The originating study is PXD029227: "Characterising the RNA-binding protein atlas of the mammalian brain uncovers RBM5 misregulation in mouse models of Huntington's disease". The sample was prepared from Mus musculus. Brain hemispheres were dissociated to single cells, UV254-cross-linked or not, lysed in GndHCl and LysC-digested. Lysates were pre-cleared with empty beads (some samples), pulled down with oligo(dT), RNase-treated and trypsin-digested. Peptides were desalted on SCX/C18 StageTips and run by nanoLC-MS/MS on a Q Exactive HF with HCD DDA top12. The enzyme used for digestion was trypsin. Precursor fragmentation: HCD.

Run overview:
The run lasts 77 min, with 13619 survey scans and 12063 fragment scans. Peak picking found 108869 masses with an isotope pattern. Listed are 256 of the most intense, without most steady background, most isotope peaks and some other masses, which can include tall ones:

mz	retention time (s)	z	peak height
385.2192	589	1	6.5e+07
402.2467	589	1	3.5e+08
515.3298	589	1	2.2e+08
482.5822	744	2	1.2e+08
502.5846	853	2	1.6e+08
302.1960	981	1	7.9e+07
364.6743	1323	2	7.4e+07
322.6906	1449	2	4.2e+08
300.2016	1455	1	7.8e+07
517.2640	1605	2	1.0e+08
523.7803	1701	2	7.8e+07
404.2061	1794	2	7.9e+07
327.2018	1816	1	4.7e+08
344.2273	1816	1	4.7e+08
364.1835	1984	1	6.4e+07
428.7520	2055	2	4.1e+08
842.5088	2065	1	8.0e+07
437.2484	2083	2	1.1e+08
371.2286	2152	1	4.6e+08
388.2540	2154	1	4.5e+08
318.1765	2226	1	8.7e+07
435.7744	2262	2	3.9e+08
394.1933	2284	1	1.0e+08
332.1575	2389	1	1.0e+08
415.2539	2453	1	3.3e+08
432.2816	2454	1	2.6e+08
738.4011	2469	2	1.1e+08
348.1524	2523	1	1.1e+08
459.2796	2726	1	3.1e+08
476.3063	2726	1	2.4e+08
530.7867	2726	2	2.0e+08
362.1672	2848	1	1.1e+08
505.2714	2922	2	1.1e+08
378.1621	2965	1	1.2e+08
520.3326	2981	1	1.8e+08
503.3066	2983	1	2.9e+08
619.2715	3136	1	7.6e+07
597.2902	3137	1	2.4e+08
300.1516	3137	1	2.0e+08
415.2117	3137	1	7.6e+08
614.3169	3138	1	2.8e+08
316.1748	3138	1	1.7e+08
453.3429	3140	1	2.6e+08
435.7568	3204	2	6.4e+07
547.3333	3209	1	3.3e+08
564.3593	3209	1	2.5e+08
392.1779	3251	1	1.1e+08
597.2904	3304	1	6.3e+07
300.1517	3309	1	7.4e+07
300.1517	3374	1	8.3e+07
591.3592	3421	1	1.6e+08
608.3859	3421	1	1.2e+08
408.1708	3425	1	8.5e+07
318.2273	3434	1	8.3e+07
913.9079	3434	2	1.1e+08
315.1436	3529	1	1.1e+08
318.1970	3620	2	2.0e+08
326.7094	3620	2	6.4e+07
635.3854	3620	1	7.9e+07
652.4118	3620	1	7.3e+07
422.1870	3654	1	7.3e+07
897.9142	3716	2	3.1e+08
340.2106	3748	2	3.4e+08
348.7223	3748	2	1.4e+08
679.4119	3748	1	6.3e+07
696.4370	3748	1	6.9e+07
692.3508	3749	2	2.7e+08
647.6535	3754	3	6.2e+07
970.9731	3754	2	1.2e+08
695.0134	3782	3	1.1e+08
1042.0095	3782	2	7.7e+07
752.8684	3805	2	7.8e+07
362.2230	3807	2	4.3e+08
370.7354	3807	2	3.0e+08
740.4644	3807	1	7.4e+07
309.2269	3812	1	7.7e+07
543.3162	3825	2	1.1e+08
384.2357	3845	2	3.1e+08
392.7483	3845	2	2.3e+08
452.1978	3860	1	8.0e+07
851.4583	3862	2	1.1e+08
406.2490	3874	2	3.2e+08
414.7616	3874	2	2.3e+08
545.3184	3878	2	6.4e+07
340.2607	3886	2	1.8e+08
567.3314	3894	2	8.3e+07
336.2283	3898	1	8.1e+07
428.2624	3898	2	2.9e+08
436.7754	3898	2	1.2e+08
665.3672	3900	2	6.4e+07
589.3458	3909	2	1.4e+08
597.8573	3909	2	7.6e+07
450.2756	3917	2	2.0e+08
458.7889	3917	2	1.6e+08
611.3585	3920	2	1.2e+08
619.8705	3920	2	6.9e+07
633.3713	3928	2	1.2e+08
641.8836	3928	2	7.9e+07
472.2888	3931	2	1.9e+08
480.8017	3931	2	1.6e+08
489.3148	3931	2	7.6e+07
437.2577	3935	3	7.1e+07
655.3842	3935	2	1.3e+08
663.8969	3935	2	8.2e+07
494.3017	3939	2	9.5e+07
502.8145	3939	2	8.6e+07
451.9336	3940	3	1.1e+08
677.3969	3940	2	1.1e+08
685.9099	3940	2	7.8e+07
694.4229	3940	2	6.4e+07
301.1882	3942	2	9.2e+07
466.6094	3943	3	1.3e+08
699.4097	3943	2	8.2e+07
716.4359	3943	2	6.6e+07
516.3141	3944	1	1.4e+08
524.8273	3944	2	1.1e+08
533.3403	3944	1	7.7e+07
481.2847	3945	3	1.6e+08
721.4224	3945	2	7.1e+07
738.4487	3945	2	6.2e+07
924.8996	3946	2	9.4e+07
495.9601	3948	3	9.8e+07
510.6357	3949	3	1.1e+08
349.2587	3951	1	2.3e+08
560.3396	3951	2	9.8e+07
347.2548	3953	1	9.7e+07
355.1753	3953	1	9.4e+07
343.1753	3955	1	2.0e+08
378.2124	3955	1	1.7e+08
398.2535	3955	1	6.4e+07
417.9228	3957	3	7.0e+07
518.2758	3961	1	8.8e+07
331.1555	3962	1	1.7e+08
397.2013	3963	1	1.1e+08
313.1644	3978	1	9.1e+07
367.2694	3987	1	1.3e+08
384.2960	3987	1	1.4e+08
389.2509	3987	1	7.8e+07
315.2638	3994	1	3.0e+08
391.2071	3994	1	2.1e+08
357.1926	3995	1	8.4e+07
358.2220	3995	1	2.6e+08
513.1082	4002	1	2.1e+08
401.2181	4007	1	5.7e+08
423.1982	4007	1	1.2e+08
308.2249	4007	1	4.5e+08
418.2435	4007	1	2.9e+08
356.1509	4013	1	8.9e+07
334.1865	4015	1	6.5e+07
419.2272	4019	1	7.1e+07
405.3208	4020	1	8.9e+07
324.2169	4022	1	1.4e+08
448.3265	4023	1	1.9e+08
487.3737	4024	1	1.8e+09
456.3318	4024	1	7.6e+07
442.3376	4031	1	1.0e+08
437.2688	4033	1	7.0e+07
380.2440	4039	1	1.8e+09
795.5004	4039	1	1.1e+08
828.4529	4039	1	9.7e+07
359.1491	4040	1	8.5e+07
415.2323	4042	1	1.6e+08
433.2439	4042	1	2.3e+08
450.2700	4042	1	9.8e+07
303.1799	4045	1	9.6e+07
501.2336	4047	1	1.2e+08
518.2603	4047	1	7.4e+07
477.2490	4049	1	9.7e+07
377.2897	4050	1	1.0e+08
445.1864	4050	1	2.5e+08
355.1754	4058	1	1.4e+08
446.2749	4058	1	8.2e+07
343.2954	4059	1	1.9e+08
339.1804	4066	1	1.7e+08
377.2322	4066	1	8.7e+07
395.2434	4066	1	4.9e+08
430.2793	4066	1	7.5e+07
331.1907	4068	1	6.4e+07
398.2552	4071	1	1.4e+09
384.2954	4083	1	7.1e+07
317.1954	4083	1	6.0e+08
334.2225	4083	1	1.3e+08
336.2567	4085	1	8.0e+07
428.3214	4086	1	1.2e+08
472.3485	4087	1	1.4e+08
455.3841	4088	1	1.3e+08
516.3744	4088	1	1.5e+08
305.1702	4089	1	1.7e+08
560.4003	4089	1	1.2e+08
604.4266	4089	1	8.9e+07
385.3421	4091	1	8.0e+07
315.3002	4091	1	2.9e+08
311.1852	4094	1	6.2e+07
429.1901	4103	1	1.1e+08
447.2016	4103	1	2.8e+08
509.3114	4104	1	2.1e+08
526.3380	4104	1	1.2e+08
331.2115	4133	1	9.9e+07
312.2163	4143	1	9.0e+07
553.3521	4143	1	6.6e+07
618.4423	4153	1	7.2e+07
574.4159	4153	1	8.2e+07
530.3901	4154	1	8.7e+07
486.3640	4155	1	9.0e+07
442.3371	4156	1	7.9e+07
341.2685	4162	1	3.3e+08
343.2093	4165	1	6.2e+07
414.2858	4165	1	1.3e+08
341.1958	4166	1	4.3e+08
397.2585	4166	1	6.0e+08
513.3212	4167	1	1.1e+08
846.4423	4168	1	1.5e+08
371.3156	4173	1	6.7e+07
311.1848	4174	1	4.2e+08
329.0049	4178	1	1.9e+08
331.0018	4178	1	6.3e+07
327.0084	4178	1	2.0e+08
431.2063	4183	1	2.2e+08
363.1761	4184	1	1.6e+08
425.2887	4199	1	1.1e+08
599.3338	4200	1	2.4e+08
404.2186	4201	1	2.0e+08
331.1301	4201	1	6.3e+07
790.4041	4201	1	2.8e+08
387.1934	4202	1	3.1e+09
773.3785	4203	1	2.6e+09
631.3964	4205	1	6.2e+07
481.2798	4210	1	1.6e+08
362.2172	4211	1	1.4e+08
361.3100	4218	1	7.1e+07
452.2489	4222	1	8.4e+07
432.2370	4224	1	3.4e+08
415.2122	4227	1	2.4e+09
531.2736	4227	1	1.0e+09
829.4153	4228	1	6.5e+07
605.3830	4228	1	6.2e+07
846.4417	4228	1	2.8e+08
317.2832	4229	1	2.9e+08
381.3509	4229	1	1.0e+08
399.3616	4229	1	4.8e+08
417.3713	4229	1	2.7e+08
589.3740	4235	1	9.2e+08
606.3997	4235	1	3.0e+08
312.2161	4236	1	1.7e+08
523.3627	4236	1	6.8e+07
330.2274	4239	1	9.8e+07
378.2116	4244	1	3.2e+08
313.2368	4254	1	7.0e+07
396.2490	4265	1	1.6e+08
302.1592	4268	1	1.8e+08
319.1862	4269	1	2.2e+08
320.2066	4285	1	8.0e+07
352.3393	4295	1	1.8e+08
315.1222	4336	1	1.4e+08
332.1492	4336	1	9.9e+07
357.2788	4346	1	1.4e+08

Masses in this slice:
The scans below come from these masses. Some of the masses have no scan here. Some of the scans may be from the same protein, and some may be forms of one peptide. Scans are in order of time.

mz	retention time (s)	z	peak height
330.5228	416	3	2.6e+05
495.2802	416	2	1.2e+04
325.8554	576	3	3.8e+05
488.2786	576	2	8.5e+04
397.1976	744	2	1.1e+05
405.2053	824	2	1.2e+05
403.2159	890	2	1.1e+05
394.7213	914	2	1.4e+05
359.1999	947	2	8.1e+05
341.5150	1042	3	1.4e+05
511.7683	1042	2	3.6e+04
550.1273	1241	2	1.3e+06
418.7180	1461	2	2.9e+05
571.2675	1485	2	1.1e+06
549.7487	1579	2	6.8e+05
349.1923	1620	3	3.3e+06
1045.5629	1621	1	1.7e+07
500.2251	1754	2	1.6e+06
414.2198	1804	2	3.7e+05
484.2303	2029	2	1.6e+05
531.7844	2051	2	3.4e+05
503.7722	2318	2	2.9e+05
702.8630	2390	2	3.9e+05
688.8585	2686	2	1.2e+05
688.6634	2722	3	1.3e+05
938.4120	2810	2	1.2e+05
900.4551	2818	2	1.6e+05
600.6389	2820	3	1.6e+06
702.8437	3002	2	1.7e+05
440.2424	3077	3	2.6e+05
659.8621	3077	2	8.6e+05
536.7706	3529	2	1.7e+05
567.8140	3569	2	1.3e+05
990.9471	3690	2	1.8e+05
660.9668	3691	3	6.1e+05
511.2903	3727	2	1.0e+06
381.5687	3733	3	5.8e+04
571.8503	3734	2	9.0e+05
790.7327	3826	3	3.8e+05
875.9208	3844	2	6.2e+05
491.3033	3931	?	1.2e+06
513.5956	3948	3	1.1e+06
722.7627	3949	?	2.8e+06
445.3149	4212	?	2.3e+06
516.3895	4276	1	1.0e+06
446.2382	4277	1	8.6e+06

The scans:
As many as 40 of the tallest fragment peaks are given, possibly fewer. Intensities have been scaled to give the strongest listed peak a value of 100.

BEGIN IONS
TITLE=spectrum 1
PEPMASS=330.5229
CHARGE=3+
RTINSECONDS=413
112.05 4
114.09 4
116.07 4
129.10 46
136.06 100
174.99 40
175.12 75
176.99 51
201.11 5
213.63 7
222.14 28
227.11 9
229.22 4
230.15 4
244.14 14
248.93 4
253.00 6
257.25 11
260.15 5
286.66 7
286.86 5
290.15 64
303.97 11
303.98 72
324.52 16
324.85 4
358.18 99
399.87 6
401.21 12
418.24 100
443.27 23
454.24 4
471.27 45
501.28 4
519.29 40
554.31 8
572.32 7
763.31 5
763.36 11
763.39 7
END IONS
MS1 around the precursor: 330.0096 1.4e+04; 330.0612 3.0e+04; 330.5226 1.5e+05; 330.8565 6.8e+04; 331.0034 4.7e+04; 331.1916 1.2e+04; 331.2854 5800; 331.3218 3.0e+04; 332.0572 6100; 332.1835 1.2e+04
Putative IDs:
- SRNLTKDR [almost certain, 99%]
From: Ribonuclease pancreatic (RNASE1, P61823, Bos taurus), a common contaminant
Peak identities:
175.12  y1
201.11  y3-NH3^2
227.11  b2-NH3
230.15  TK internal
244.14  b2
260.15  y4^2
286.66  b5^2
290.15  y2
324.52  p-H2O^3
324.85  p-NH3^3
358.18  b3
401.21  y3-NH3
418.24  y3
443.27  a4
454.24  b4-NH3
471.27  b4
501.28  y4-H2O
519.29  y4
554.31  b5-H2O
572.32  b5

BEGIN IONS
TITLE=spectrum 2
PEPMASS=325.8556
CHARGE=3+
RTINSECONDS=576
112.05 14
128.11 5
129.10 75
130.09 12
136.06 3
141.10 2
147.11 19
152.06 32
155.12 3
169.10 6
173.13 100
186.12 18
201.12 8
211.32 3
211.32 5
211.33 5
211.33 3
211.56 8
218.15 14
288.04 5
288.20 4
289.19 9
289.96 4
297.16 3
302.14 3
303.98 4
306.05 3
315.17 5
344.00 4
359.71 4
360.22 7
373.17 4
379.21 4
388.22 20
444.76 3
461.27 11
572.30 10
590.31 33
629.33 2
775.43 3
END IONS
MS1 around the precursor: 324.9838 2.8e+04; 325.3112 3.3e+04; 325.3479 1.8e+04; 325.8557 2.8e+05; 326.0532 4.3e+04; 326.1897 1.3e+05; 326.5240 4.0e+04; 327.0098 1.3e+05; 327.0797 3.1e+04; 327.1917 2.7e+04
Putative IDs:
- SLGKETAAAK [almost certain, 99%]
From: Ribonuclease pancreatic (RNASE1, P61823, Bos taurus), a common contaminant
Peak identities:
129.10  y1-H2O
130.09  y1-NH3
147.11  y1
173.13  a2
186.12  GK internal
201.12  b2
218.15  y2
289.19  y3
297.16  GKE-H2O internal
302.14  ETA internal
315.17  GKE internal
359.71  y7^2
360.22  y4
373.17  ETAA internal
379.21  y8-H2O^2
388.22  y8^2
444.76  y9^2
461.27  y5
572.30  y6-H2O
590.31  y6
775.43  y8

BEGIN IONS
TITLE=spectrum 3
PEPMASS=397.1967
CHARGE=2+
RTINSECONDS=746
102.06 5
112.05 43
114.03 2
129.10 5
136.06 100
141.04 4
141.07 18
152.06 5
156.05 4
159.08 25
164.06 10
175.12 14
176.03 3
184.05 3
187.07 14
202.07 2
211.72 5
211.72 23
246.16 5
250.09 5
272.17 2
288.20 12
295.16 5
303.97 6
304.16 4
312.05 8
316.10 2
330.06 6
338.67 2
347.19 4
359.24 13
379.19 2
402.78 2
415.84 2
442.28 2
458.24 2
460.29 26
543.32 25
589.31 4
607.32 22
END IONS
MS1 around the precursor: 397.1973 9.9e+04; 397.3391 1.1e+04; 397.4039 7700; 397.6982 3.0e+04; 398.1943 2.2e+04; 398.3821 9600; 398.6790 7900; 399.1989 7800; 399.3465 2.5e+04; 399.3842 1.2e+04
Putative IDs:
- GEM(+15.99)TALR [almost certain, 99%]
From: Cytoplasmic dynein 1 heavy chain 1 (Dync1h1, Q9JHU4)
Peak identities:
102.06  immonium E
159.08  a2
175.12  y1
187.07  b2
272.17  y5-CH4SO^2
288.20  y2
295.16  y5-H2O^2
304.16  y5^2
316.10  b3-H2O
359.24  y3
442.28  y4-H2O
460.29  y4
543.32  y5-CH4SO
589.31  y5-H2O
607.32  y5

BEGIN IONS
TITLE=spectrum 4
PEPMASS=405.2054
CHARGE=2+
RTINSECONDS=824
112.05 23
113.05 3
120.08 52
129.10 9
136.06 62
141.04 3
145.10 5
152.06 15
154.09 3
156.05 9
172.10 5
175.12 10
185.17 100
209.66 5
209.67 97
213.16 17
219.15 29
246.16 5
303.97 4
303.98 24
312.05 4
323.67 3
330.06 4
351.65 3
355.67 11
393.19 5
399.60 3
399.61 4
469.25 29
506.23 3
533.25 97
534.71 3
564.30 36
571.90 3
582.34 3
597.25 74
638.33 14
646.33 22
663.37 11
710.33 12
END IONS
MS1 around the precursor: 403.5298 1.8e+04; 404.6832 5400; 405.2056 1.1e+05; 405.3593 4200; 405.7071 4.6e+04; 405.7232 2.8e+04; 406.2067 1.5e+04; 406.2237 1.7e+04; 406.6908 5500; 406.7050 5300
Putative IDs:
- VLGM(+15.99)M(+15.99)AR [almost certain, 99%]
From: CCR4-NOT transcription complex subunit 1 (Cnot1, Q6ZQ08)
Peak identities:
175.12  y1
185.17  a2
213.16  b2
246.16  y2
323.67  y6-CH4SO^2
355.67  y6^2
393.19  y3
533.25  y5-CH4SO
597.25  y5
646.33  y6-CH4SO
710.33  y6

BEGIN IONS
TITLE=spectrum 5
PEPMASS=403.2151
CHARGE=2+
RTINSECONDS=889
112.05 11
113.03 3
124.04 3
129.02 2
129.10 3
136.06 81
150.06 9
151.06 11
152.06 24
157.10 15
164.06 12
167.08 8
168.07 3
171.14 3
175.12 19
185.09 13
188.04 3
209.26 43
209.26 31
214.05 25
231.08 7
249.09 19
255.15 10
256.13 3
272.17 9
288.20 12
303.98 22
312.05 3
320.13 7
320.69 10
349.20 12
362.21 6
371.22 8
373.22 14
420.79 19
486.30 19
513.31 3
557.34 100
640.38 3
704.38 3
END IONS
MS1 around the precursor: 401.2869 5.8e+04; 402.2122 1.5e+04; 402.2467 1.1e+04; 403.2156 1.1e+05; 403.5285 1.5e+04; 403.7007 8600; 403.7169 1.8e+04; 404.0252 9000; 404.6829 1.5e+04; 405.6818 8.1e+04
Putative IDs:
- TM(+15.99)AITPR [almost certain, 99%]
From: Cytoplasmic dynein 1 heavy chain 1 (Dync1h1, Q9JHU4)
Peak identities:
175.12  y1
185.09  b2-CH4SO
231.08  b2-H2O
249.09  b2
255.15  y2-NH3
256.13  b3-CH4SO
272.17  y2
320.13  b3
371.22  p-CH4SO^2
373.22  y3
486.30  y4
557.34  y5
640.38  y6-CH4SO
704.38  y6

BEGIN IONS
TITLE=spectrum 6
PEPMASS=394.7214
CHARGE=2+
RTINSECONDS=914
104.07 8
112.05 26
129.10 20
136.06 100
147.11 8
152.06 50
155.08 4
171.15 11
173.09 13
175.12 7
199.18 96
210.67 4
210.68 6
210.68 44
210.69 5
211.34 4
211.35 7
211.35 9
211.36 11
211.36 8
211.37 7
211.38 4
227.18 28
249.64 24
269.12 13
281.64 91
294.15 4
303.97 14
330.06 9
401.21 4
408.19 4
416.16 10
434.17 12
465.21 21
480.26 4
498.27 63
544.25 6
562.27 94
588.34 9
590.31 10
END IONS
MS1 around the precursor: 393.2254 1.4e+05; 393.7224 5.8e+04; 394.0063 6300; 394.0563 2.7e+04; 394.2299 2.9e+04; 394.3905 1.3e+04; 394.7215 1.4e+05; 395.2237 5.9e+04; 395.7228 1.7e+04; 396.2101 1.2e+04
Putative IDs:
- ILPGNM(+15.99)K [almost certain, 98%]
From: Alanine--tRNA ligase, cytoplasmic (Aars1, Q8BGQ7)
Peak identities:
129.10  y1-H2O
147.11  y1
199.18  a2
227.18  b2
249.64  y5-CH4SO^2
269.12  PGN internal
281.64  y5^2
294.15  y2
401.21  y4-CH4SO
408.19  y3
416.16  PGNM(+15.99) internal
465.21  y4
498.27  y5-CH4SO
562.27  y5

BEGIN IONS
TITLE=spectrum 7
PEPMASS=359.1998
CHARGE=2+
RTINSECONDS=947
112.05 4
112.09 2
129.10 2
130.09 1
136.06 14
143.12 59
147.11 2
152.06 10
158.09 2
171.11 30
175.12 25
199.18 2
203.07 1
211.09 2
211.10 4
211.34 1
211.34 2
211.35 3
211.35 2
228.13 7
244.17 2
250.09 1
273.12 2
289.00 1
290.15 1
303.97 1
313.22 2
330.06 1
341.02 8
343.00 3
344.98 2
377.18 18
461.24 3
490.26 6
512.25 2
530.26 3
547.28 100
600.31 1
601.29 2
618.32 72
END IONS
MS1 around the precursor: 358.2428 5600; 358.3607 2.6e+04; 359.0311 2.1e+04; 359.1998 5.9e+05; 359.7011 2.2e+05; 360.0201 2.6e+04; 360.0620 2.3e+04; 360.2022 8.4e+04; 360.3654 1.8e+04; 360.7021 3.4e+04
Putative IDs:
- VAGISDR [almost certain, 99%]
From: Tenascin-R (Tnr, Q8BYI9)
Peak identities:
112.09  immonium R-NH3
143.12  a2
158.09  y1-NH3
171.11  b2
175.12  y1
203.07  SD internal
228.13  b3
273.12  y2-NH3
290.15  y2
377.18  y3
490.26  y4
530.26  y5-NH3
547.28  y5
600.31  y6-H2O
601.29  y6-NH3
618.32  y6

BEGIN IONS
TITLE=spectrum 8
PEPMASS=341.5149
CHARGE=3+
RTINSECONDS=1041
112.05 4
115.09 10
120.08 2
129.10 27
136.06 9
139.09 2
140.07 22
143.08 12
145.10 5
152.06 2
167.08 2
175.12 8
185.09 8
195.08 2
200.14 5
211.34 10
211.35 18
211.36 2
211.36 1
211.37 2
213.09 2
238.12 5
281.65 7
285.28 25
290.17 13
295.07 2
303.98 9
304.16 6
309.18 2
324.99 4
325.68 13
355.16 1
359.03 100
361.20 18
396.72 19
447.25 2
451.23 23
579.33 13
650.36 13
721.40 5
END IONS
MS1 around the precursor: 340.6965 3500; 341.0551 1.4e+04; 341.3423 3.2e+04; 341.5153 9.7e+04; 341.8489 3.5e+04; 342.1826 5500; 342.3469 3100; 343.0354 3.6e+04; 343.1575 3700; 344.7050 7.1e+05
Putative IDs:
- ETAAAKFER [almost certain, 99%]
From: Ribonuclease pancreatic (RNASE1, P61823, Bos taurus), a common contaminant
Peak identities:
120.08  immonium F
175.12  y1
213.09  b2-H2O
281.65  y4-NH3^2
290.17  y4^2
304.16  y2
325.68  y5^2
355.16  b4-H2O
361.20  y6^2
396.72  y7^2
447.25  y8^2
451.23  y3
579.33  y4
650.36  y5
721.40  y6

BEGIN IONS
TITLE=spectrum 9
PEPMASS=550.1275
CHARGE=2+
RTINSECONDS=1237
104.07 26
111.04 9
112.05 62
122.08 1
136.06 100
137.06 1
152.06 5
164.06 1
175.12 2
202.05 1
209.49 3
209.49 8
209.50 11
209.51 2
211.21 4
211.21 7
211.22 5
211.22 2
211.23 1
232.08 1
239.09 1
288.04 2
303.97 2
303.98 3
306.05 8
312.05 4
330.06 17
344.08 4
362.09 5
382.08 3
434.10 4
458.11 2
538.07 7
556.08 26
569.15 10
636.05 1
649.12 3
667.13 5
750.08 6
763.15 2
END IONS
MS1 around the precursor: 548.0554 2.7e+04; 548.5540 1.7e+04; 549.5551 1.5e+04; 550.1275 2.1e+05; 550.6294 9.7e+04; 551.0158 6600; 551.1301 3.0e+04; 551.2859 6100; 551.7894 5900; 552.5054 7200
Putative IDs: no confident match

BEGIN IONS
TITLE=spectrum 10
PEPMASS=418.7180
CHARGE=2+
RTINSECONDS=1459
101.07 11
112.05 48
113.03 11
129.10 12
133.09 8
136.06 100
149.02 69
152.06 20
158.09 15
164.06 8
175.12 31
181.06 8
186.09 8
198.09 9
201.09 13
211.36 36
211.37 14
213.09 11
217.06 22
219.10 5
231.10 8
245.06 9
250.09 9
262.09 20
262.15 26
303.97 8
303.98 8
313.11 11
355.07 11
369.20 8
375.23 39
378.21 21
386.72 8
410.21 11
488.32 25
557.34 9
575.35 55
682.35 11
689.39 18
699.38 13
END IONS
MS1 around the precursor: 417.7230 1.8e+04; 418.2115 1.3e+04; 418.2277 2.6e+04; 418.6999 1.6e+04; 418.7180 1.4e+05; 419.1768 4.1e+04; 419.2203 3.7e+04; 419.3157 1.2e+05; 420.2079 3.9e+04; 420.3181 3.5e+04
Putative IDs:
- M(+15.99)NSLLSR [almost certain, 98%]
From: Adipocyte-related X-chromosome expressed sequence 1 (Arxes1, C0HK79)
Peak identities:
158.09  y1-NH3
175.12  y1
198.09  b2-CH4SO
245.06  b2-NH3
262.09  b2
262.15  y2
375.23  y3
386.72  p-CH4SO^2
410.21  p-NH3^2
488.32  y4
557.34  y5-H2O
575.35  y5
689.39  y6

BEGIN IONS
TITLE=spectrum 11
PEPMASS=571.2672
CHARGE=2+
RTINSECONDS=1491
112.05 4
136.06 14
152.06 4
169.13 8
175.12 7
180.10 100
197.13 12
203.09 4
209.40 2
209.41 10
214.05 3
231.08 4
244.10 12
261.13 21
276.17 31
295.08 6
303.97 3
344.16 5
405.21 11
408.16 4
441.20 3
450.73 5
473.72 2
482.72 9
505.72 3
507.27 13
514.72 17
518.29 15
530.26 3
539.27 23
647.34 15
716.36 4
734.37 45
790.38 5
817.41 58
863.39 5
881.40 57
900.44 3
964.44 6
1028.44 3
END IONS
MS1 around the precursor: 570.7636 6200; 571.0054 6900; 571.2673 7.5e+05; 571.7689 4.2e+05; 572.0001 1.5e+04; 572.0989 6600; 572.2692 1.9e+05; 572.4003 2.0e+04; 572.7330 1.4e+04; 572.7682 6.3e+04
Putative IDs:
- LM(+15.99)M(+15.99)SELETR [almost certain, 99%]
From: Adenylate kinase 4, mitochondrial (Ak4, Q9WUR9)
Peak identities:
175.12  y1
197.13  b2-CH4SO
261.13  b2
276.17  y2
295.08  M(+15.99)M(+15.99) internal
344.16  b3-CH4SO
405.21  y3
408.16  b3
441.20  y7^2
482.72  y8-CH4SO^2
505.72  y8-H2O^2
514.72  y8^2
518.29  y4
539.27  p-CH4SO^2
647.34  y5
716.36  y6-H2O
734.37  y6
817.41  y7-CH4SO
863.39  y7-H2O
881.40  y7
964.44  y8-CH4SO
1028.44  y8

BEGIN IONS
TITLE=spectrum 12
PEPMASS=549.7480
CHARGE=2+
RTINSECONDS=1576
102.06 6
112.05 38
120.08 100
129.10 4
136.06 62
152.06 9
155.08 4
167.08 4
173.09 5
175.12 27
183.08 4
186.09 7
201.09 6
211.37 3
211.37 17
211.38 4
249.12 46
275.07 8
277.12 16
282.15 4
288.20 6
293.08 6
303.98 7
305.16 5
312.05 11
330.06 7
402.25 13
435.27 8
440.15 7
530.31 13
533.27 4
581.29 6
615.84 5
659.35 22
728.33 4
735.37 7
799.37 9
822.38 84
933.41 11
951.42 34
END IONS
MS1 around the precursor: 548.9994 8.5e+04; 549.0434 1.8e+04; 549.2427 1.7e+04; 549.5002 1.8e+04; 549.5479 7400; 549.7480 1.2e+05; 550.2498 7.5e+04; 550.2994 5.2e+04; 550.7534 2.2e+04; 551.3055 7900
Putative IDs:
- FEM(+31.99)EQNLR [highly likely, 90%]
From: Keratin, type I cytoskeletal 9 (KRT9, P35527, Homo sapiens) (or a close relative), a common contaminant
Peak identities:
102.06  immonium E
120.08  immonium F
175.12  y1
249.12  a2
275.07  EM(+31.99)-H2O internal
277.12  b2
288.20  y2
293.08  EM(+31.99) internal
402.25  y3
440.15  b3
530.31  y4
659.35  y5
822.38  y6
933.41  y7-H2O
951.42  y7

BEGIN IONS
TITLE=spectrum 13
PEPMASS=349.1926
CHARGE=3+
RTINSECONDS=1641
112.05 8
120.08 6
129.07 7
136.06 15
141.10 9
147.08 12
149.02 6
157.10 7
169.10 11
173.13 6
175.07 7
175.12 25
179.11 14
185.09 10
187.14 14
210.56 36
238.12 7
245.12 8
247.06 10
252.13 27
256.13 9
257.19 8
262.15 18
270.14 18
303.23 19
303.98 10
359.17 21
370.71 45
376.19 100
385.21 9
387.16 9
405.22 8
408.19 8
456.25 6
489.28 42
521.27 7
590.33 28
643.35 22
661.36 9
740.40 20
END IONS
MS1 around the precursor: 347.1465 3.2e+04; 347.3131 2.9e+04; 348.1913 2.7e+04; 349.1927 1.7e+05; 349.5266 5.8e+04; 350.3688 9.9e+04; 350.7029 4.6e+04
Putative IDs:
- LSSPATLNSR [almost certain, 99%]
From: Trypsin (P00761, Sus scrofa), a common contaminant
Peak identities:
141.10  PA-CO internal
147.08  SS-CO internal
157.10  SP-CO internal
169.10  PA internal
173.13  a2
175.07  SS internal
175.12  y1
185.09  SP internal
238.12  SPA-H2O internal
245.12  y2-NH3
256.13  SPA internal
262.15  y2
270.14  b3-H2O
359.17  y3-NH3
370.71  y7-H2O^2
376.19  y3
385.21  b4
456.25  b5
489.28  y4
590.33  y5
643.35  y6-H2O
661.36  y6
740.40  y7-H2O

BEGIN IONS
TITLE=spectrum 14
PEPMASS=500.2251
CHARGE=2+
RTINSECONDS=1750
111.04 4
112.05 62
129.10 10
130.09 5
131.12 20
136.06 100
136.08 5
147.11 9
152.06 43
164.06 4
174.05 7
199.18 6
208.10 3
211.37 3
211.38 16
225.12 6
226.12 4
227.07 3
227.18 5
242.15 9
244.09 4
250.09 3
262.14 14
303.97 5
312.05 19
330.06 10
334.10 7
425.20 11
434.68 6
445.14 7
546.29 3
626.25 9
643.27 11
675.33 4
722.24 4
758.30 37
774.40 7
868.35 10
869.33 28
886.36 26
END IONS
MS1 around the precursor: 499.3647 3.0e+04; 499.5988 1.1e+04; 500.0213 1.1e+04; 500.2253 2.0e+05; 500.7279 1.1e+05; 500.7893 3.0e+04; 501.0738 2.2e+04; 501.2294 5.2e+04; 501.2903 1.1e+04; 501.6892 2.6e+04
Putative IDs:
- IQDW(+31.99)YDK [highly likely, 90%]
From: Keratin, type I cytoskeletal 9 (KRT9, P35527, Homo sapiens) (or a close relative), a common contaminant
Peak identities:
129.10  y1-H2O
130.09  y1-NH3
136.08  immonium Y
147.11  y1
225.12  b2-NH3
242.15  b2
262.14  y2
425.20  y3
434.68  y6-H2O^2
626.25  y4-NH3
643.27  y4
758.30  y5
868.35  y6-H2O
869.33  y6-NH3
886.36  y6

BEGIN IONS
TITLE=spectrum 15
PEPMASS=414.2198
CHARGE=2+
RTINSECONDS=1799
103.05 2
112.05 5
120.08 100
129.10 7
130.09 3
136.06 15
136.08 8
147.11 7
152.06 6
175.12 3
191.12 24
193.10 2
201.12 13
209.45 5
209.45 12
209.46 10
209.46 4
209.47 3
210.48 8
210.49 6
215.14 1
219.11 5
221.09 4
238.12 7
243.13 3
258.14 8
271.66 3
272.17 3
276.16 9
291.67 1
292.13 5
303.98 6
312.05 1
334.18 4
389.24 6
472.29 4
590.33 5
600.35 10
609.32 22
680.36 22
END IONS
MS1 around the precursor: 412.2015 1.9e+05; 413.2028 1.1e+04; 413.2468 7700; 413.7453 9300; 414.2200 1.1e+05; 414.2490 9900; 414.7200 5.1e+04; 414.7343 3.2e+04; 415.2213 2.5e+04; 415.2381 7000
Putative IDs:
- FAGYIEK [almost certain, 99%]
From: Neurofilament medium polypeptide (Nefm, P08553)
Peak identities:
120.08  immonium F
129.10  y1-H2O
130.09  y1-NH3
136.08  immonium Y
147.11  y1
191.12  a2
193.10  GY-CO internal
215.14  IE-CO internal
219.11  b2
221.09  GY internal
243.13  IE internal
258.14  y2-H2O
276.16  y2
292.13  AGY internal
334.18  GYI internal
389.24  y3
609.32  y5
680.36  y6

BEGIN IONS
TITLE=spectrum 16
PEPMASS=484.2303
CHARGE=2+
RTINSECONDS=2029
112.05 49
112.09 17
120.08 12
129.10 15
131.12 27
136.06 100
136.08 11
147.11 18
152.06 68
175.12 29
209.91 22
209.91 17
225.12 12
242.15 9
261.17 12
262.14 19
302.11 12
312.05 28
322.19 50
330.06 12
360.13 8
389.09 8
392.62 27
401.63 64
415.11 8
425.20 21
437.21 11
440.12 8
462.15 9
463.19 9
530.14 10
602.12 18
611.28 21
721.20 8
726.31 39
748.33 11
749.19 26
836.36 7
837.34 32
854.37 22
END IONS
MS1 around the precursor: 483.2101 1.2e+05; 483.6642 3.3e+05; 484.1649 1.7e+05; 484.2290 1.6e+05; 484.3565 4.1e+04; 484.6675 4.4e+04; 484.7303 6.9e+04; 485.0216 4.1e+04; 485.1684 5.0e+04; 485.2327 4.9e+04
Against scan 14, this peptide measures about 31.99 Da lighter. Recurring here: that scan's b2, y1, y2 and y3. Shifted by that mass: scan 14's y4 to 611.28, y5 to 726.31, y6 to 854.37.
Putative IDs:
- IQDWYDK [almost certain, 99%]
From: Keratin, type I cytoskeletal 9 (KRT9, P35527, Homo sapiens) (or a close relative), a common contaminant
Peak identities:
129.10  y1-H2O
136.08  immonium Y
147.11  y1
225.12  b2-NH3
242.15  b2
262.14  y2
425.20  y3
611.28  y4
726.31  y5
836.36  y6-H2O
837.34  y6-NH3
854.37  y6

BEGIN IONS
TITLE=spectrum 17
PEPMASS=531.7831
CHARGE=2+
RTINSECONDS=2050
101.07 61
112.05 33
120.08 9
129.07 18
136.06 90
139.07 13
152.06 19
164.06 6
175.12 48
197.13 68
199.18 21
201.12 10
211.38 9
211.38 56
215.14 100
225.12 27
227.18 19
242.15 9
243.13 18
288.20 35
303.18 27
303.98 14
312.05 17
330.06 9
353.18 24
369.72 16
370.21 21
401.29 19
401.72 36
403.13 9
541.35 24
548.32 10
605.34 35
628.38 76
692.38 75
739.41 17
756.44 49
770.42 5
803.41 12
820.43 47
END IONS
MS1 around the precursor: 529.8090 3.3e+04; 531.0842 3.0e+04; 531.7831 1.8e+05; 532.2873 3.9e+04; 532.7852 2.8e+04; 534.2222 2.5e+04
Putative IDs:
- EIQSGM(+15.99)LLR [almost certain, 99%]
From: Inositol polyphosphate-4-phosphatase type I A (Inpp4a, D3Z230)
Peak identities:
101.07  immonium Q
175.12  y1
199.18  LL-CO internal
215.14  a2
225.12  b2-H2O
227.18  LL internal
242.15  IQ internal
243.13  b2
288.20  y2
303.18  y5^2
353.18  b3-H2O
401.29  y3
401.72  y7-H2O^2
541.35  y5-CH4SO
548.32  y4
605.34  y5
628.38  y6-CH4SO
692.38  y6
756.44  y7-CH4SO
803.41  y7-NH3
820.43  y7

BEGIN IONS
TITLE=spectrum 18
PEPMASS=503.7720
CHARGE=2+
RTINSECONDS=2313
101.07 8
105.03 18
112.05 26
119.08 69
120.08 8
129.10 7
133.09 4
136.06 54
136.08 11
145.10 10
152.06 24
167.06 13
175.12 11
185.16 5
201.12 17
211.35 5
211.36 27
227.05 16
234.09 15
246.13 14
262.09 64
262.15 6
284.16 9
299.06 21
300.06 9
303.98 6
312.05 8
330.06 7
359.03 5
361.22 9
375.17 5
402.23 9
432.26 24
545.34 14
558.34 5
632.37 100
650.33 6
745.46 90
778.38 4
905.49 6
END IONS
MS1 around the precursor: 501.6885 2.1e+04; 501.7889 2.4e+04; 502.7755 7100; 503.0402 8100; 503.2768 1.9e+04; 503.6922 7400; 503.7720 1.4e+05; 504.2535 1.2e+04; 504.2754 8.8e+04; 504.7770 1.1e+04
Putative IDs:
- TC(+57.02)ISLAVSR [almost certain, 99%]
From: AP-2 complex subunit alpha-1 (Ap2a1, P17426)
Peak identities:
175.12  y1
201.12  IS internal
234.09  a2
262.09  b2
262.15  y2
361.22  y3
375.17  b3
432.26  y4
545.34  y5
632.37  y6
745.46  y7
905.49  y8

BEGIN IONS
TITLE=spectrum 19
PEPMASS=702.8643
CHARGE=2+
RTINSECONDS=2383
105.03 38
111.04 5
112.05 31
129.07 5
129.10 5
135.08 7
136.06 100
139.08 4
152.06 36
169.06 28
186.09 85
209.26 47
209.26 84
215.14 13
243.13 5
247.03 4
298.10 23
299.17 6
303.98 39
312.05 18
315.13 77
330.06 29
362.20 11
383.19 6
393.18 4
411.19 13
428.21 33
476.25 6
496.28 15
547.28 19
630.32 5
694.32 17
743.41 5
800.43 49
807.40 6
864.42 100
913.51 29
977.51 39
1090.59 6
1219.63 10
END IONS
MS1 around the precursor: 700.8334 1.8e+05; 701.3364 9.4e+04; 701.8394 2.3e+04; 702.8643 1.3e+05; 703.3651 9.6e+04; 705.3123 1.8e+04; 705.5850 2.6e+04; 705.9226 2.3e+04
Putative IDs:
- GQELIGLM(+15.99)ANSQK [almost certain, 99%]
From: Synaptosomal-associated protein 47 (Snap47, Q8R570)
Peak identities:
129.10  y1-H2O
169.06  b2-NH3
186.09  b2
215.14  EL-CO internal
243.13  EL internal
298.10  b3-NH3
315.13  b3
362.20  y3
411.19  b4-NH3
428.21  b4
476.25  y4
547.28  y5
630.32  y6-CH4SO
694.32  y6
743.41  y7-CH4SO
800.43  y8-CH4SO
807.40  y7
864.42  y8
913.51  y9-CH4SO
977.51  y9
1090.59  y10
1219.63  y11

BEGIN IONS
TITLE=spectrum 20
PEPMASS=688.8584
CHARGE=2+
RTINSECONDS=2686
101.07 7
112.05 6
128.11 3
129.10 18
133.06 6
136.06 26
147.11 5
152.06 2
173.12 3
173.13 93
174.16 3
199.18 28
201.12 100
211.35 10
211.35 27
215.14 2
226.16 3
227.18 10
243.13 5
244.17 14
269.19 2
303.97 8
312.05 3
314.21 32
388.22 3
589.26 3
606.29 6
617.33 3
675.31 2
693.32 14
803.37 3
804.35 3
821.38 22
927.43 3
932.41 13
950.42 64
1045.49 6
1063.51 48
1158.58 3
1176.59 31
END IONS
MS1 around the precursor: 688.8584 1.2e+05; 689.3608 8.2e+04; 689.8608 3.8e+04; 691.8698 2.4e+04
Putative IDs:
- TVIIEQSW(+31.99)GSPK [highly likely, 90%]
From: 60 kDa heat shock protein, mitochondrial (Hspd1, P63038)
Peak identities:
101.07  immonium Q
129.10  y1-H2O
147.11  y1
173.13  a2
199.18  II-CO internal
201.12  b2
215.14  IE-CO internal
226.16  y2-H2O
227.18  II internal
243.13  IE internal
244.17  y2
314.21  b3
388.22  y4
589.26  y5-NH3
606.29  y5
675.31  y6-H2O
693.32  y6
803.37  y7-H2O
804.35  y7-NH3
821.38  y7
932.41  y8-H2O
950.42  y8
1045.49  y9-H2O
1063.51  y9
1158.58  y10-H2O
1176.59  y10

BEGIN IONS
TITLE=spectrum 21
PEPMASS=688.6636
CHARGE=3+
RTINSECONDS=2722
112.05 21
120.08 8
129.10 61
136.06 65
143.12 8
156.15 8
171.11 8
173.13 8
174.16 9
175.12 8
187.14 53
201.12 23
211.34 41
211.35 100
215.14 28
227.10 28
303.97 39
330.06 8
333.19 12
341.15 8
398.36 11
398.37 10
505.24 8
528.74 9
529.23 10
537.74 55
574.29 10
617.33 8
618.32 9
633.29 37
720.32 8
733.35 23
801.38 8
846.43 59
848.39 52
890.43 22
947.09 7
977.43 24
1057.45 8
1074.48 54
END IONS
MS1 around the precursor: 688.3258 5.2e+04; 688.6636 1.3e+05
Putative IDs:
- LSGISM(+15.99)DVAVPENTGQDSAR with an M+1 precursor [highly likely, 90%]
From: Basement membrane-specific heparan sulfate proteoglycan core protein (Hspg2, Q05793)
Peak identities:
173.13  a2
175.12  y1
201.12  b2
333.19  y3
341.15  PEN internal
528.74  y10-H2O^2
529.23  y10-NH3^2
537.74  y10^2
633.29  y6
720.32  b7
801.38  b8-H2O
848.39  y8
890.43  b9
977.43  y9
1057.45  y10-NH3
1074.48  y10

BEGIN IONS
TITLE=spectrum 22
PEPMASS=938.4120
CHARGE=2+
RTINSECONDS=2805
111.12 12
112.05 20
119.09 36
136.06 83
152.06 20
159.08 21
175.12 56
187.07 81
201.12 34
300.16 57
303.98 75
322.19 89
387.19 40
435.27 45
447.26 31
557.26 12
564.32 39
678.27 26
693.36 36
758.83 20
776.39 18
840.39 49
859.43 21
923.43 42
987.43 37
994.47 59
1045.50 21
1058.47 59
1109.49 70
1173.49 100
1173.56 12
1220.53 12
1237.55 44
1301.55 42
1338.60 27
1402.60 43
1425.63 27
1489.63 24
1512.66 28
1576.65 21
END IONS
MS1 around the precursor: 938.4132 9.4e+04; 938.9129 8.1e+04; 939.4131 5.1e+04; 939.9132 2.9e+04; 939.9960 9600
Putative IDs:
- GEISSTQDAM(+15.99)M(+15.99)EEIFR [almost certain, 99%]
From: Bleomycin hydrolase (Blmh, Q8R016)
Peak identities:
159.08  a2
175.12  y1
187.07  b2
201.12  IS internal
300.16  b3
322.19  y2
387.19  b4
435.27  y3
557.26  b6-H2O
564.32  y4
693.36  y5
776.39  y6-CH4SO
840.39  y6
923.43  y7-CH4SO
987.43  y7
994.47  y8-CH4SO
1058.47  y8
1109.49  y9-CH4SO
1173.49  y9
1237.55  y10-CH4SO
1301.55  y10
1338.60  y11-CH4SO
1402.60  y11
1425.63  y12-CH4SO
1489.63  y12
1512.66  y13-CH4SO
1576.65  y13

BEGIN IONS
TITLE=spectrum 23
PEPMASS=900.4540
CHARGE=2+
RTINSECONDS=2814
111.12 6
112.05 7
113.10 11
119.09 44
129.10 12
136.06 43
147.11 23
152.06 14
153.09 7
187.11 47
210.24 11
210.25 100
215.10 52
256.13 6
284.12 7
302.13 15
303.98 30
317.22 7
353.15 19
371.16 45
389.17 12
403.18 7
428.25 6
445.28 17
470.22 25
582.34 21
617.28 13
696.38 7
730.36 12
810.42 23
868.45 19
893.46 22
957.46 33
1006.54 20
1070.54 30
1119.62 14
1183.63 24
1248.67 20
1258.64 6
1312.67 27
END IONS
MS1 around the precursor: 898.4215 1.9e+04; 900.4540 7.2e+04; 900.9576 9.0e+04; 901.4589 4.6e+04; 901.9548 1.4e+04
Putative IDs:
- DVSSVELLM(+15.99)NNHQGIK [almost certain, 99%]
From: Spectrin beta chain, non-erythrocytic 1 (Sptbn1, Q62261)
Peak identities:
129.10  y1-H2O
147.11  y1
187.11  a2
215.10  b2
284.12  b3-H2O
302.13  b3
317.22  y3
371.16  b4-H2O
389.17  b4
403.18  SSVE internal
428.25  y4-NH3
445.28  y4
470.22  b5-H2O
582.34  y5
617.28  b6
696.38  y6
730.36  b7
810.42  y7
868.45  p-CH4SO^2
893.46  y8-CH4SO
957.46  y8
1006.54  y9-CH4SO
1070.54  y9
1119.62  y10-CH4SO
1183.63  y10
1248.67  y11-CH4SO
1312.67  y11

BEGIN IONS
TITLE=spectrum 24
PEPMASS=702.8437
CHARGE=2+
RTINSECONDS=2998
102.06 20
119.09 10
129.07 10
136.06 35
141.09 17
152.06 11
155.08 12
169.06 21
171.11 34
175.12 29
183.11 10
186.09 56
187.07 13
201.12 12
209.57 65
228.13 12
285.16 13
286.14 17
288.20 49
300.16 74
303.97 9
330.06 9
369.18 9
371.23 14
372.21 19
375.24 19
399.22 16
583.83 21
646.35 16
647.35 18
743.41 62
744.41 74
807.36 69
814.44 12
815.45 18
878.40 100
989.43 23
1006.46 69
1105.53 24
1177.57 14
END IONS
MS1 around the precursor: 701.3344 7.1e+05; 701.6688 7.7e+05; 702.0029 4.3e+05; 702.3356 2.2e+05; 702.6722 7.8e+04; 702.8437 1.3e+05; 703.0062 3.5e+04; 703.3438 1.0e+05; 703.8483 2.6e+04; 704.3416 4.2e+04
Putative IDs:
- LGEVQAGW(+31.99)EDLR [highly likely, 85%]
From: Spectrin beta chain (Sptbn2, Q68FG2)
Peak identities:
102.06  immonium E
129.07  AG internal
169.06  GE-H2O internal
171.11  b2
175.12  y1
187.07  GE internal
228.13  VQ internal
286.14  GEV internal
288.20  y2
300.16  b3
371.23  a4
399.22  b4
807.36  y6
878.40  y7
989.43  y8-NH3
1006.46  y8
1105.53  y9

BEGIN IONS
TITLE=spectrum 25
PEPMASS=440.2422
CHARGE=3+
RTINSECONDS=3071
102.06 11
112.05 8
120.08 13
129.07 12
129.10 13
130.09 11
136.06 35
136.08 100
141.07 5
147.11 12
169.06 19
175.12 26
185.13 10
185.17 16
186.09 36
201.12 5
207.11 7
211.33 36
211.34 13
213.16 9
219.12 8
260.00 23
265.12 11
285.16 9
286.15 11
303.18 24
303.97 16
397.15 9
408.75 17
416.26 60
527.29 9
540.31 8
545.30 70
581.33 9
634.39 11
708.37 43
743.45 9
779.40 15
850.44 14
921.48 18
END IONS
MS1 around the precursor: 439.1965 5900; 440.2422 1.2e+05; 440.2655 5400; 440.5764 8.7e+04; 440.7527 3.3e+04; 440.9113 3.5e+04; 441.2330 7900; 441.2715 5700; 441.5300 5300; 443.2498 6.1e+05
Putative IDs:
- GQVLAAAYELQR [almost certain, 99%]
From: Spectrin beta chain (Sptbn2, Q68FG2)
Peak identities:
102.06  immonium E
136.08  immonium Y
169.06  b2-NH3
175.12  y1
185.13  LA internal
185.17  VL-CO internal
186.09  b2
213.16  VL internal
285.16  b3
286.15  y2-NH3
303.18  y2
416.26  y3
527.29  y4-H2O
540.31  b6
545.30  y4
708.37  y5
779.40  y6
850.44  y7
921.48  y8

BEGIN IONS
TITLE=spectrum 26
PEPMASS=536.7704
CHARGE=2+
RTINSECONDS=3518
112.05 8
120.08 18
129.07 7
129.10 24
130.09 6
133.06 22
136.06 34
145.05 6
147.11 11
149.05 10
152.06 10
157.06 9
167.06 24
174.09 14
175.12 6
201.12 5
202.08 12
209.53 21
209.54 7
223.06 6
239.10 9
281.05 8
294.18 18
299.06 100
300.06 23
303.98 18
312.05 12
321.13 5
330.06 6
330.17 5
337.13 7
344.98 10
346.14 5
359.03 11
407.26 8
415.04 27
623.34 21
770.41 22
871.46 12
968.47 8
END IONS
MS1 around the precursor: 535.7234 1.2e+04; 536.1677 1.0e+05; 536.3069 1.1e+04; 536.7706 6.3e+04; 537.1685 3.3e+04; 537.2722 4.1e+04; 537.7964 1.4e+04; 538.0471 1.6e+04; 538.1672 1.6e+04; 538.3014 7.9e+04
Putative IDs:
- NSTFSELFK [almost certain, 99%]
From: Transketolase (Tkt, P40142)
Peak identities:
120.08  immonium F
129.10  y1-H2O
130.09  y1-NH3
147.11  y1
174.09  a2
202.08  b2
294.18  y2
330.17  SEL internal
407.26  y3
623.34  y5
770.41  y6
871.46  y7

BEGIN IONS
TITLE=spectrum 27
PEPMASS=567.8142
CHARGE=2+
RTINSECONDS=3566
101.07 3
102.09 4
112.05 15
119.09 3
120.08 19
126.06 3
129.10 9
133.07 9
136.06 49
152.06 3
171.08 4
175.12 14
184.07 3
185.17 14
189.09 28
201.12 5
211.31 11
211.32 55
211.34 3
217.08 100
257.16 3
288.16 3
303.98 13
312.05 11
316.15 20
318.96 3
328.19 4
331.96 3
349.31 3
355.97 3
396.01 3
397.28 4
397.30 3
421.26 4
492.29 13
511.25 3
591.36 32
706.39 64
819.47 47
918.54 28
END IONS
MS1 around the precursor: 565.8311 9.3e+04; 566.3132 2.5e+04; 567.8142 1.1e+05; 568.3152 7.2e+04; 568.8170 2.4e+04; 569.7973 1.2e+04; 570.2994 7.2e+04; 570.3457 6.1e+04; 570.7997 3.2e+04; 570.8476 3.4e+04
Putative IDs:
- SEVIDVAFVR [almost certain, 99%]
From: Ciliary rootlet coiled-coil protein 2 (Crocc2, F6XLV1)
Peak identities:
120.08  immonium F
175.12  y1
189.09  a2
217.08  b2
257.16  y2-NH3
288.16  a3
316.15  b3
328.19  VID internal
421.26  y3
492.29  y4
591.36  y5
706.39  y6
819.47  y7
918.54  y8

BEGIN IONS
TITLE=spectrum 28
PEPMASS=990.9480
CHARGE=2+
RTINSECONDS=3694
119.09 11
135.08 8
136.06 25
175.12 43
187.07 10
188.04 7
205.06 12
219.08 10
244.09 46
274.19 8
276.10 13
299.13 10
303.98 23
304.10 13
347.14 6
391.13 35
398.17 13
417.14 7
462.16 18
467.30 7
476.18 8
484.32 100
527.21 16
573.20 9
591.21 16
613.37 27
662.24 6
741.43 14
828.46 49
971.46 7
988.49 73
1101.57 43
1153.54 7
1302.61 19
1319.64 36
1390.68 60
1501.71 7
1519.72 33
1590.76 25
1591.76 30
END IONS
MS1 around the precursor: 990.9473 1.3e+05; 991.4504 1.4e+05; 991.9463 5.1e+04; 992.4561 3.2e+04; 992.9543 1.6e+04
Putative IDs:
- DAGM(+15.99)AEAW(+31.99)LC(+57.02)SQEPLVR [highly likely, 90%]
From: Spectrin beta chain (Sptbn2, Q68FG2)
Peak identities:
175.12  y1
187.07  b2
205.06  GM(+15.99) internal
219.08  M(+15.99)A internal
244.09  b3
274.19  y2
276.10  AGM(+15.99) internal
347.14  AGM(+15.99)A internal
391.13  b4
398.17  b5-CH4SO
462.16  b5
467.30  y4-NH3
484.32  y4
527.21  b6-CH4SO
573.20  b6-H2O
591.21  b6
613.37  y5
662.24  b7
741.43  y6
828.46  y7
971.46  y8-NH3
988.49  y8
1101.57  y9
1302.61  y10-NH3
1319.64  y10
1390.68  y11
1501.71  y12-H2O
1519.72  y12
1590.76  y13
1591.76  y13 M+1

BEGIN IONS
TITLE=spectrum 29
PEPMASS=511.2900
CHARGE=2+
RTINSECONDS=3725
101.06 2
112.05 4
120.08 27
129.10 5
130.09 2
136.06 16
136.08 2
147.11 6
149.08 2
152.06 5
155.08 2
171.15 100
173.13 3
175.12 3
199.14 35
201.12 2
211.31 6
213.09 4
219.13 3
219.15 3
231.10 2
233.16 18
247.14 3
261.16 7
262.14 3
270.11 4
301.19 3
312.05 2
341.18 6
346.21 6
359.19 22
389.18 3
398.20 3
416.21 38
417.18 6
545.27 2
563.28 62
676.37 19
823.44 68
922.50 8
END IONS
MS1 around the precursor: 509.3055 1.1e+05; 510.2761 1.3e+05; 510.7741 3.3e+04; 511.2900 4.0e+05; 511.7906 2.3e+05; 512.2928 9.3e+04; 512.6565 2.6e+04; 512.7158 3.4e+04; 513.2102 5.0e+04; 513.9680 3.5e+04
Putative IDs:
- VVFIFGPDK [almost certain, 99%]
From: Peroxiredoxin-6 (Prdx6, O08709)
Peak identities:
120.08  immonium F
129.10  y1-H2O
130.09  y1-NH3
147.11  y1
155.08  GP internal
171.15  a2
199.14  b2
213.09  PD internal
219.15  VF-CO internal
233.16  FI-CO internal
247.14  VF internal
261.16  FI internal
262.14  y2
270.11  GPD internal
341.18  y3-H2O
346.21  b3
359.19  y3
398.20  y4-H2O
416.21  y4
417.18  FGPD internal
545.27  y5-H2O
563.28  y5
676.37  y6
823.44  y7
922.50  y8

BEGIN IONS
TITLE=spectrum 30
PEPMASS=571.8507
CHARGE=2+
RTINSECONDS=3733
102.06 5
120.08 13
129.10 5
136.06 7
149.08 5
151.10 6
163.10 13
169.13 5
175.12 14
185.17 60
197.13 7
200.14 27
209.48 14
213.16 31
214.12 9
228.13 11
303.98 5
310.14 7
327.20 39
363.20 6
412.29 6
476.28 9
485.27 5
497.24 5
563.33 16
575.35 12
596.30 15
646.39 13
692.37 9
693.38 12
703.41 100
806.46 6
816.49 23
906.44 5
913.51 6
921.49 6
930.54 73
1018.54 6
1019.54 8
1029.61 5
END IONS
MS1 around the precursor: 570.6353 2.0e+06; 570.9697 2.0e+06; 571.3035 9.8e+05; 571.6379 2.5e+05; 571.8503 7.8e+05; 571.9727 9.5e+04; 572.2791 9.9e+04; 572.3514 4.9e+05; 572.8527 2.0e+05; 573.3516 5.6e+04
Putative IDs:
- IVNIGAVLSTR [almost certain, 99%]
From: Glutamate receptor ionotropic, NMDA 1 (Grin1, P35438)
Peak identities:
175.12  y1
185.17  a2
200.14  NI-CO internal
213.16  b2
214.12  VN internal
228.13  NI internal
327.20  b3
363.20  y3
476.28  y4
563.33  p-NH3^2
575.35  y5
646.39  y6
703.41  y7
816.49  y8
913.51  y9-NH3
930.54  y9
1029.61  y10

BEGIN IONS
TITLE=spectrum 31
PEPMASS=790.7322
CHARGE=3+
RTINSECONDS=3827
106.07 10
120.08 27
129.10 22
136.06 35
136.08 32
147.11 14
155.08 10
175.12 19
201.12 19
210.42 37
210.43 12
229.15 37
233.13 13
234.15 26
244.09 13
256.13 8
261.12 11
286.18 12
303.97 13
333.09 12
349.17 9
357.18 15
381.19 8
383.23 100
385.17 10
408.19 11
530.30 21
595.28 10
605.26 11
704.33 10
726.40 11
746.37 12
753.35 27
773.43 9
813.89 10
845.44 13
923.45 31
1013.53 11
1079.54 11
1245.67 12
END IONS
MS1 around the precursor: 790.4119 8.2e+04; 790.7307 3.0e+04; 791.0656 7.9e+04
Putative IDs:
- TTLTDLVPGTEYGVGISAVM(+15.99)N(+0.98)SK [highly likely, 90%]
From: Tenascin-R (Tnr, Q8BYI9)
Peak identities:
129.10  y1-H2O
136.08  immonium Y
147.11  y1
234.15  y2
256.13  PGT internal
349.17  y3
385.17  PGTE internal
595.28  y5
605.26  PGTEYG internal
726.40  b7-H2O
753.35  y7
813.89  y16^2
923.45  y9
1079.54  y11

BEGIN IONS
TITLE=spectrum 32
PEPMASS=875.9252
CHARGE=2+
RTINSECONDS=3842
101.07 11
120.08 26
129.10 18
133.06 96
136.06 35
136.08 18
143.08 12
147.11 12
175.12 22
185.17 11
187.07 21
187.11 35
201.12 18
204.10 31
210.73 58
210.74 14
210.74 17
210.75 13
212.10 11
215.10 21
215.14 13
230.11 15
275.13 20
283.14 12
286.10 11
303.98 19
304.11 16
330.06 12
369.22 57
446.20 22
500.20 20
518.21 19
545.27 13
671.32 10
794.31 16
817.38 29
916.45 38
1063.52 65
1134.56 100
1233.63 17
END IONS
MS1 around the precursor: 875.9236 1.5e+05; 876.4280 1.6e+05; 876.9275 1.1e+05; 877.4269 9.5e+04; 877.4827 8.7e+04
Putative IDs:
- DVSDTVAFVEW(+31.99)TPPR [highly likely, 85%]
From: Tenascin-R (Tnr, Q8BYI9)
Peak identities:
120.08  immonium F
175.12  y1
187.11  a2
201.12  TV internal
215.10  b2
286.10  SDT-H2O internal
304.11  SDT internal
369.22  y3
500.20  b5-H2O
518.21  b5
671.32  y5-NH3
817.38  y6
916.45  y7
1063.52  y8
1134.56  y9
1233.63  y10

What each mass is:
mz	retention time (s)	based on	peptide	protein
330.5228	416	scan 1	SRNLTKDR	RNASE1 of Bos taurus, a contaminant
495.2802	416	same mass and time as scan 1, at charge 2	SRNLTKDR	RNASE1 of Bos taurus, a contaminant
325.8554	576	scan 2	SLGKETAAAK	RNASE1 of Bos taurus, a contaminant
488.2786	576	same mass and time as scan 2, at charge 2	SLGKETAAAK	RNASE1 of Bos taurus, a contaminant
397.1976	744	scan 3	GEM(+15.99)TALR	Dync1h1
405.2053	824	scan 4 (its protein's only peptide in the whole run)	VLGM(+15.99)M(+15.99)AR	Cnot1 (rests on one peptide)
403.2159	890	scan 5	TM(+15.99)AITPR	Dync1h1
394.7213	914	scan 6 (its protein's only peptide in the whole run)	ILPGNM(+15.99)K	Aars1 (rests on one peptide)
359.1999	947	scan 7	VAGISDR	Tnr
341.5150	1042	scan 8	ETAAAKFER	RNASE1 of Bos taurus, a contaminant
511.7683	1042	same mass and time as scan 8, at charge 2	ETAAAKFER	RNASE1 of Bos taurus, a contaminant
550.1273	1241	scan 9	no label	-
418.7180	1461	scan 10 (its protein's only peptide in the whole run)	M(+15.99)NSLLSR	Arxes1 (rests on one peptide)
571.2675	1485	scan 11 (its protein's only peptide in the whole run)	LM(+15.99)M(+15.99)SELETR	Ak4 (rests on one peptide)
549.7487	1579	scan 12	FEM(+31.99)EQNLR	KRT9 of Homo sapiens (or a close relative), a contaminant
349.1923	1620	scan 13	LSSPATLNSR	Trypsin (P00761) of Sus scrofa, a contaminant
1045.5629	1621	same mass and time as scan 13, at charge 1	LSSPATLNSR	Trypsin (P00761) of Sus scrofa, a contaminant
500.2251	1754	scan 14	IQDW(+31.99)YDK	KRT9 of Homo sapiens (or a close relative), a contaminant
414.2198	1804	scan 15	FAGYIEK	Nefm
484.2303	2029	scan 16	IQDWYDK	KRT9 of Homo sapiens (or a close relative), a contaminant
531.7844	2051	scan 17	EIQSGM(+15.99)LLR	Inpp4a
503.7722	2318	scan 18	TC(+57.02)ISLAVSR	Ap2a1
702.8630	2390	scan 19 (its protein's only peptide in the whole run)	GQELIGLM(+15.99)ANSQK	Snap47 (rests on one peptide)
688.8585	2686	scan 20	TVIIEQSW(+31.99)GSPK	Hspd1
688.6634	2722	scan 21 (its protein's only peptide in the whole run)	LSGISM(+15.99)DVAVPENTGQDSAR with an M+1 precursor	Hspg2 (rests on one peptide)
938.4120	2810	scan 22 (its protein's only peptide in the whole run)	GEISSTQDAM(+15.99)M(+15.99)EEIFR	Blmh (rests on one peptide)
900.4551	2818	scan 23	DVSSVELLM(+15.99)NNHQGIK	Sptbn1
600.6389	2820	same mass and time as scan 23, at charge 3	DVSSVELLM(+15.99)NNHQGIK	Sptbn1
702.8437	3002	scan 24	LGEVQAGW(+31.99)EDLR	Sptbn2
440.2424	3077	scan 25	GQVLAAAYELQR	Sptbn2
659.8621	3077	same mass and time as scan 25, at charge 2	GQVLAAAYELQR	Sptbn2
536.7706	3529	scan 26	NSTFSELFK	Tkt
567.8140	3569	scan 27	SEVIDVAFVR	Crocc2
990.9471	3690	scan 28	DAGM(+15.99)AEAW(+31.99)LC(+57.02)SQEPLVR	Sptbn2
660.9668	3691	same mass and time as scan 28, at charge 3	DAGM(+15.99)AEAW(+31.99)LC(+57.02)SQEPLVR	Sptbn2
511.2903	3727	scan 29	VVFIFGPDK	Prdx6
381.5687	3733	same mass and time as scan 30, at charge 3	IVNIGAVLSTR	Grin1
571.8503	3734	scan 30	IVNIGAVLSTR	Grin1
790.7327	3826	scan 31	TTLTDLVPGTEYGVGISAVM(+15.99)N(+0.98)SK	Tnr
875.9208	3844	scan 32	DVSDTVAFVEW(+31.99)TPPR	Tnr
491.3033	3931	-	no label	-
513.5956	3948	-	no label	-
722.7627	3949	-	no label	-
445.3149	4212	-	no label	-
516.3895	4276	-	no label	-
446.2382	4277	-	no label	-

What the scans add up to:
- Scans 1, 2 and 8: 3 peptides of Ribonuclease pancreatic (RNASE1, P61823, Bos taurus), a common contaminant. These scans cover residues 24-36 and 58-65 of its 150 residues.
- Scans 3 and 5: 2 peptides of Cytoplasmic dynein 1 heavy chain 1 (Dync1h1, Q9JHU4). These scans cover residues 2171-2177 and 3166-3172 of its 4644 residues.
- Scans 7, 31 and 32: 3 peptides of Tenascin-R (Tnr, Q8BYI9). These scans cover residues 334-340, 514-528 and 651-673 of its 1358 residues.
- Scans 12, 14 and 16: 2 peptides of Keratin, type I cytoskeletal 9 (KRT9, P35527, Homo sapiens), a common contaminant. These scans cover residues 185-191 and 243-250 of its 623 residues.
- Scans 24, 25 and 28: 3 peptides of Spectrin beta chain (Sptbn2, Q68FG2). These scans cover residues 1040-1051, 1794-1805 and 2021-2037 of its 2388 residues.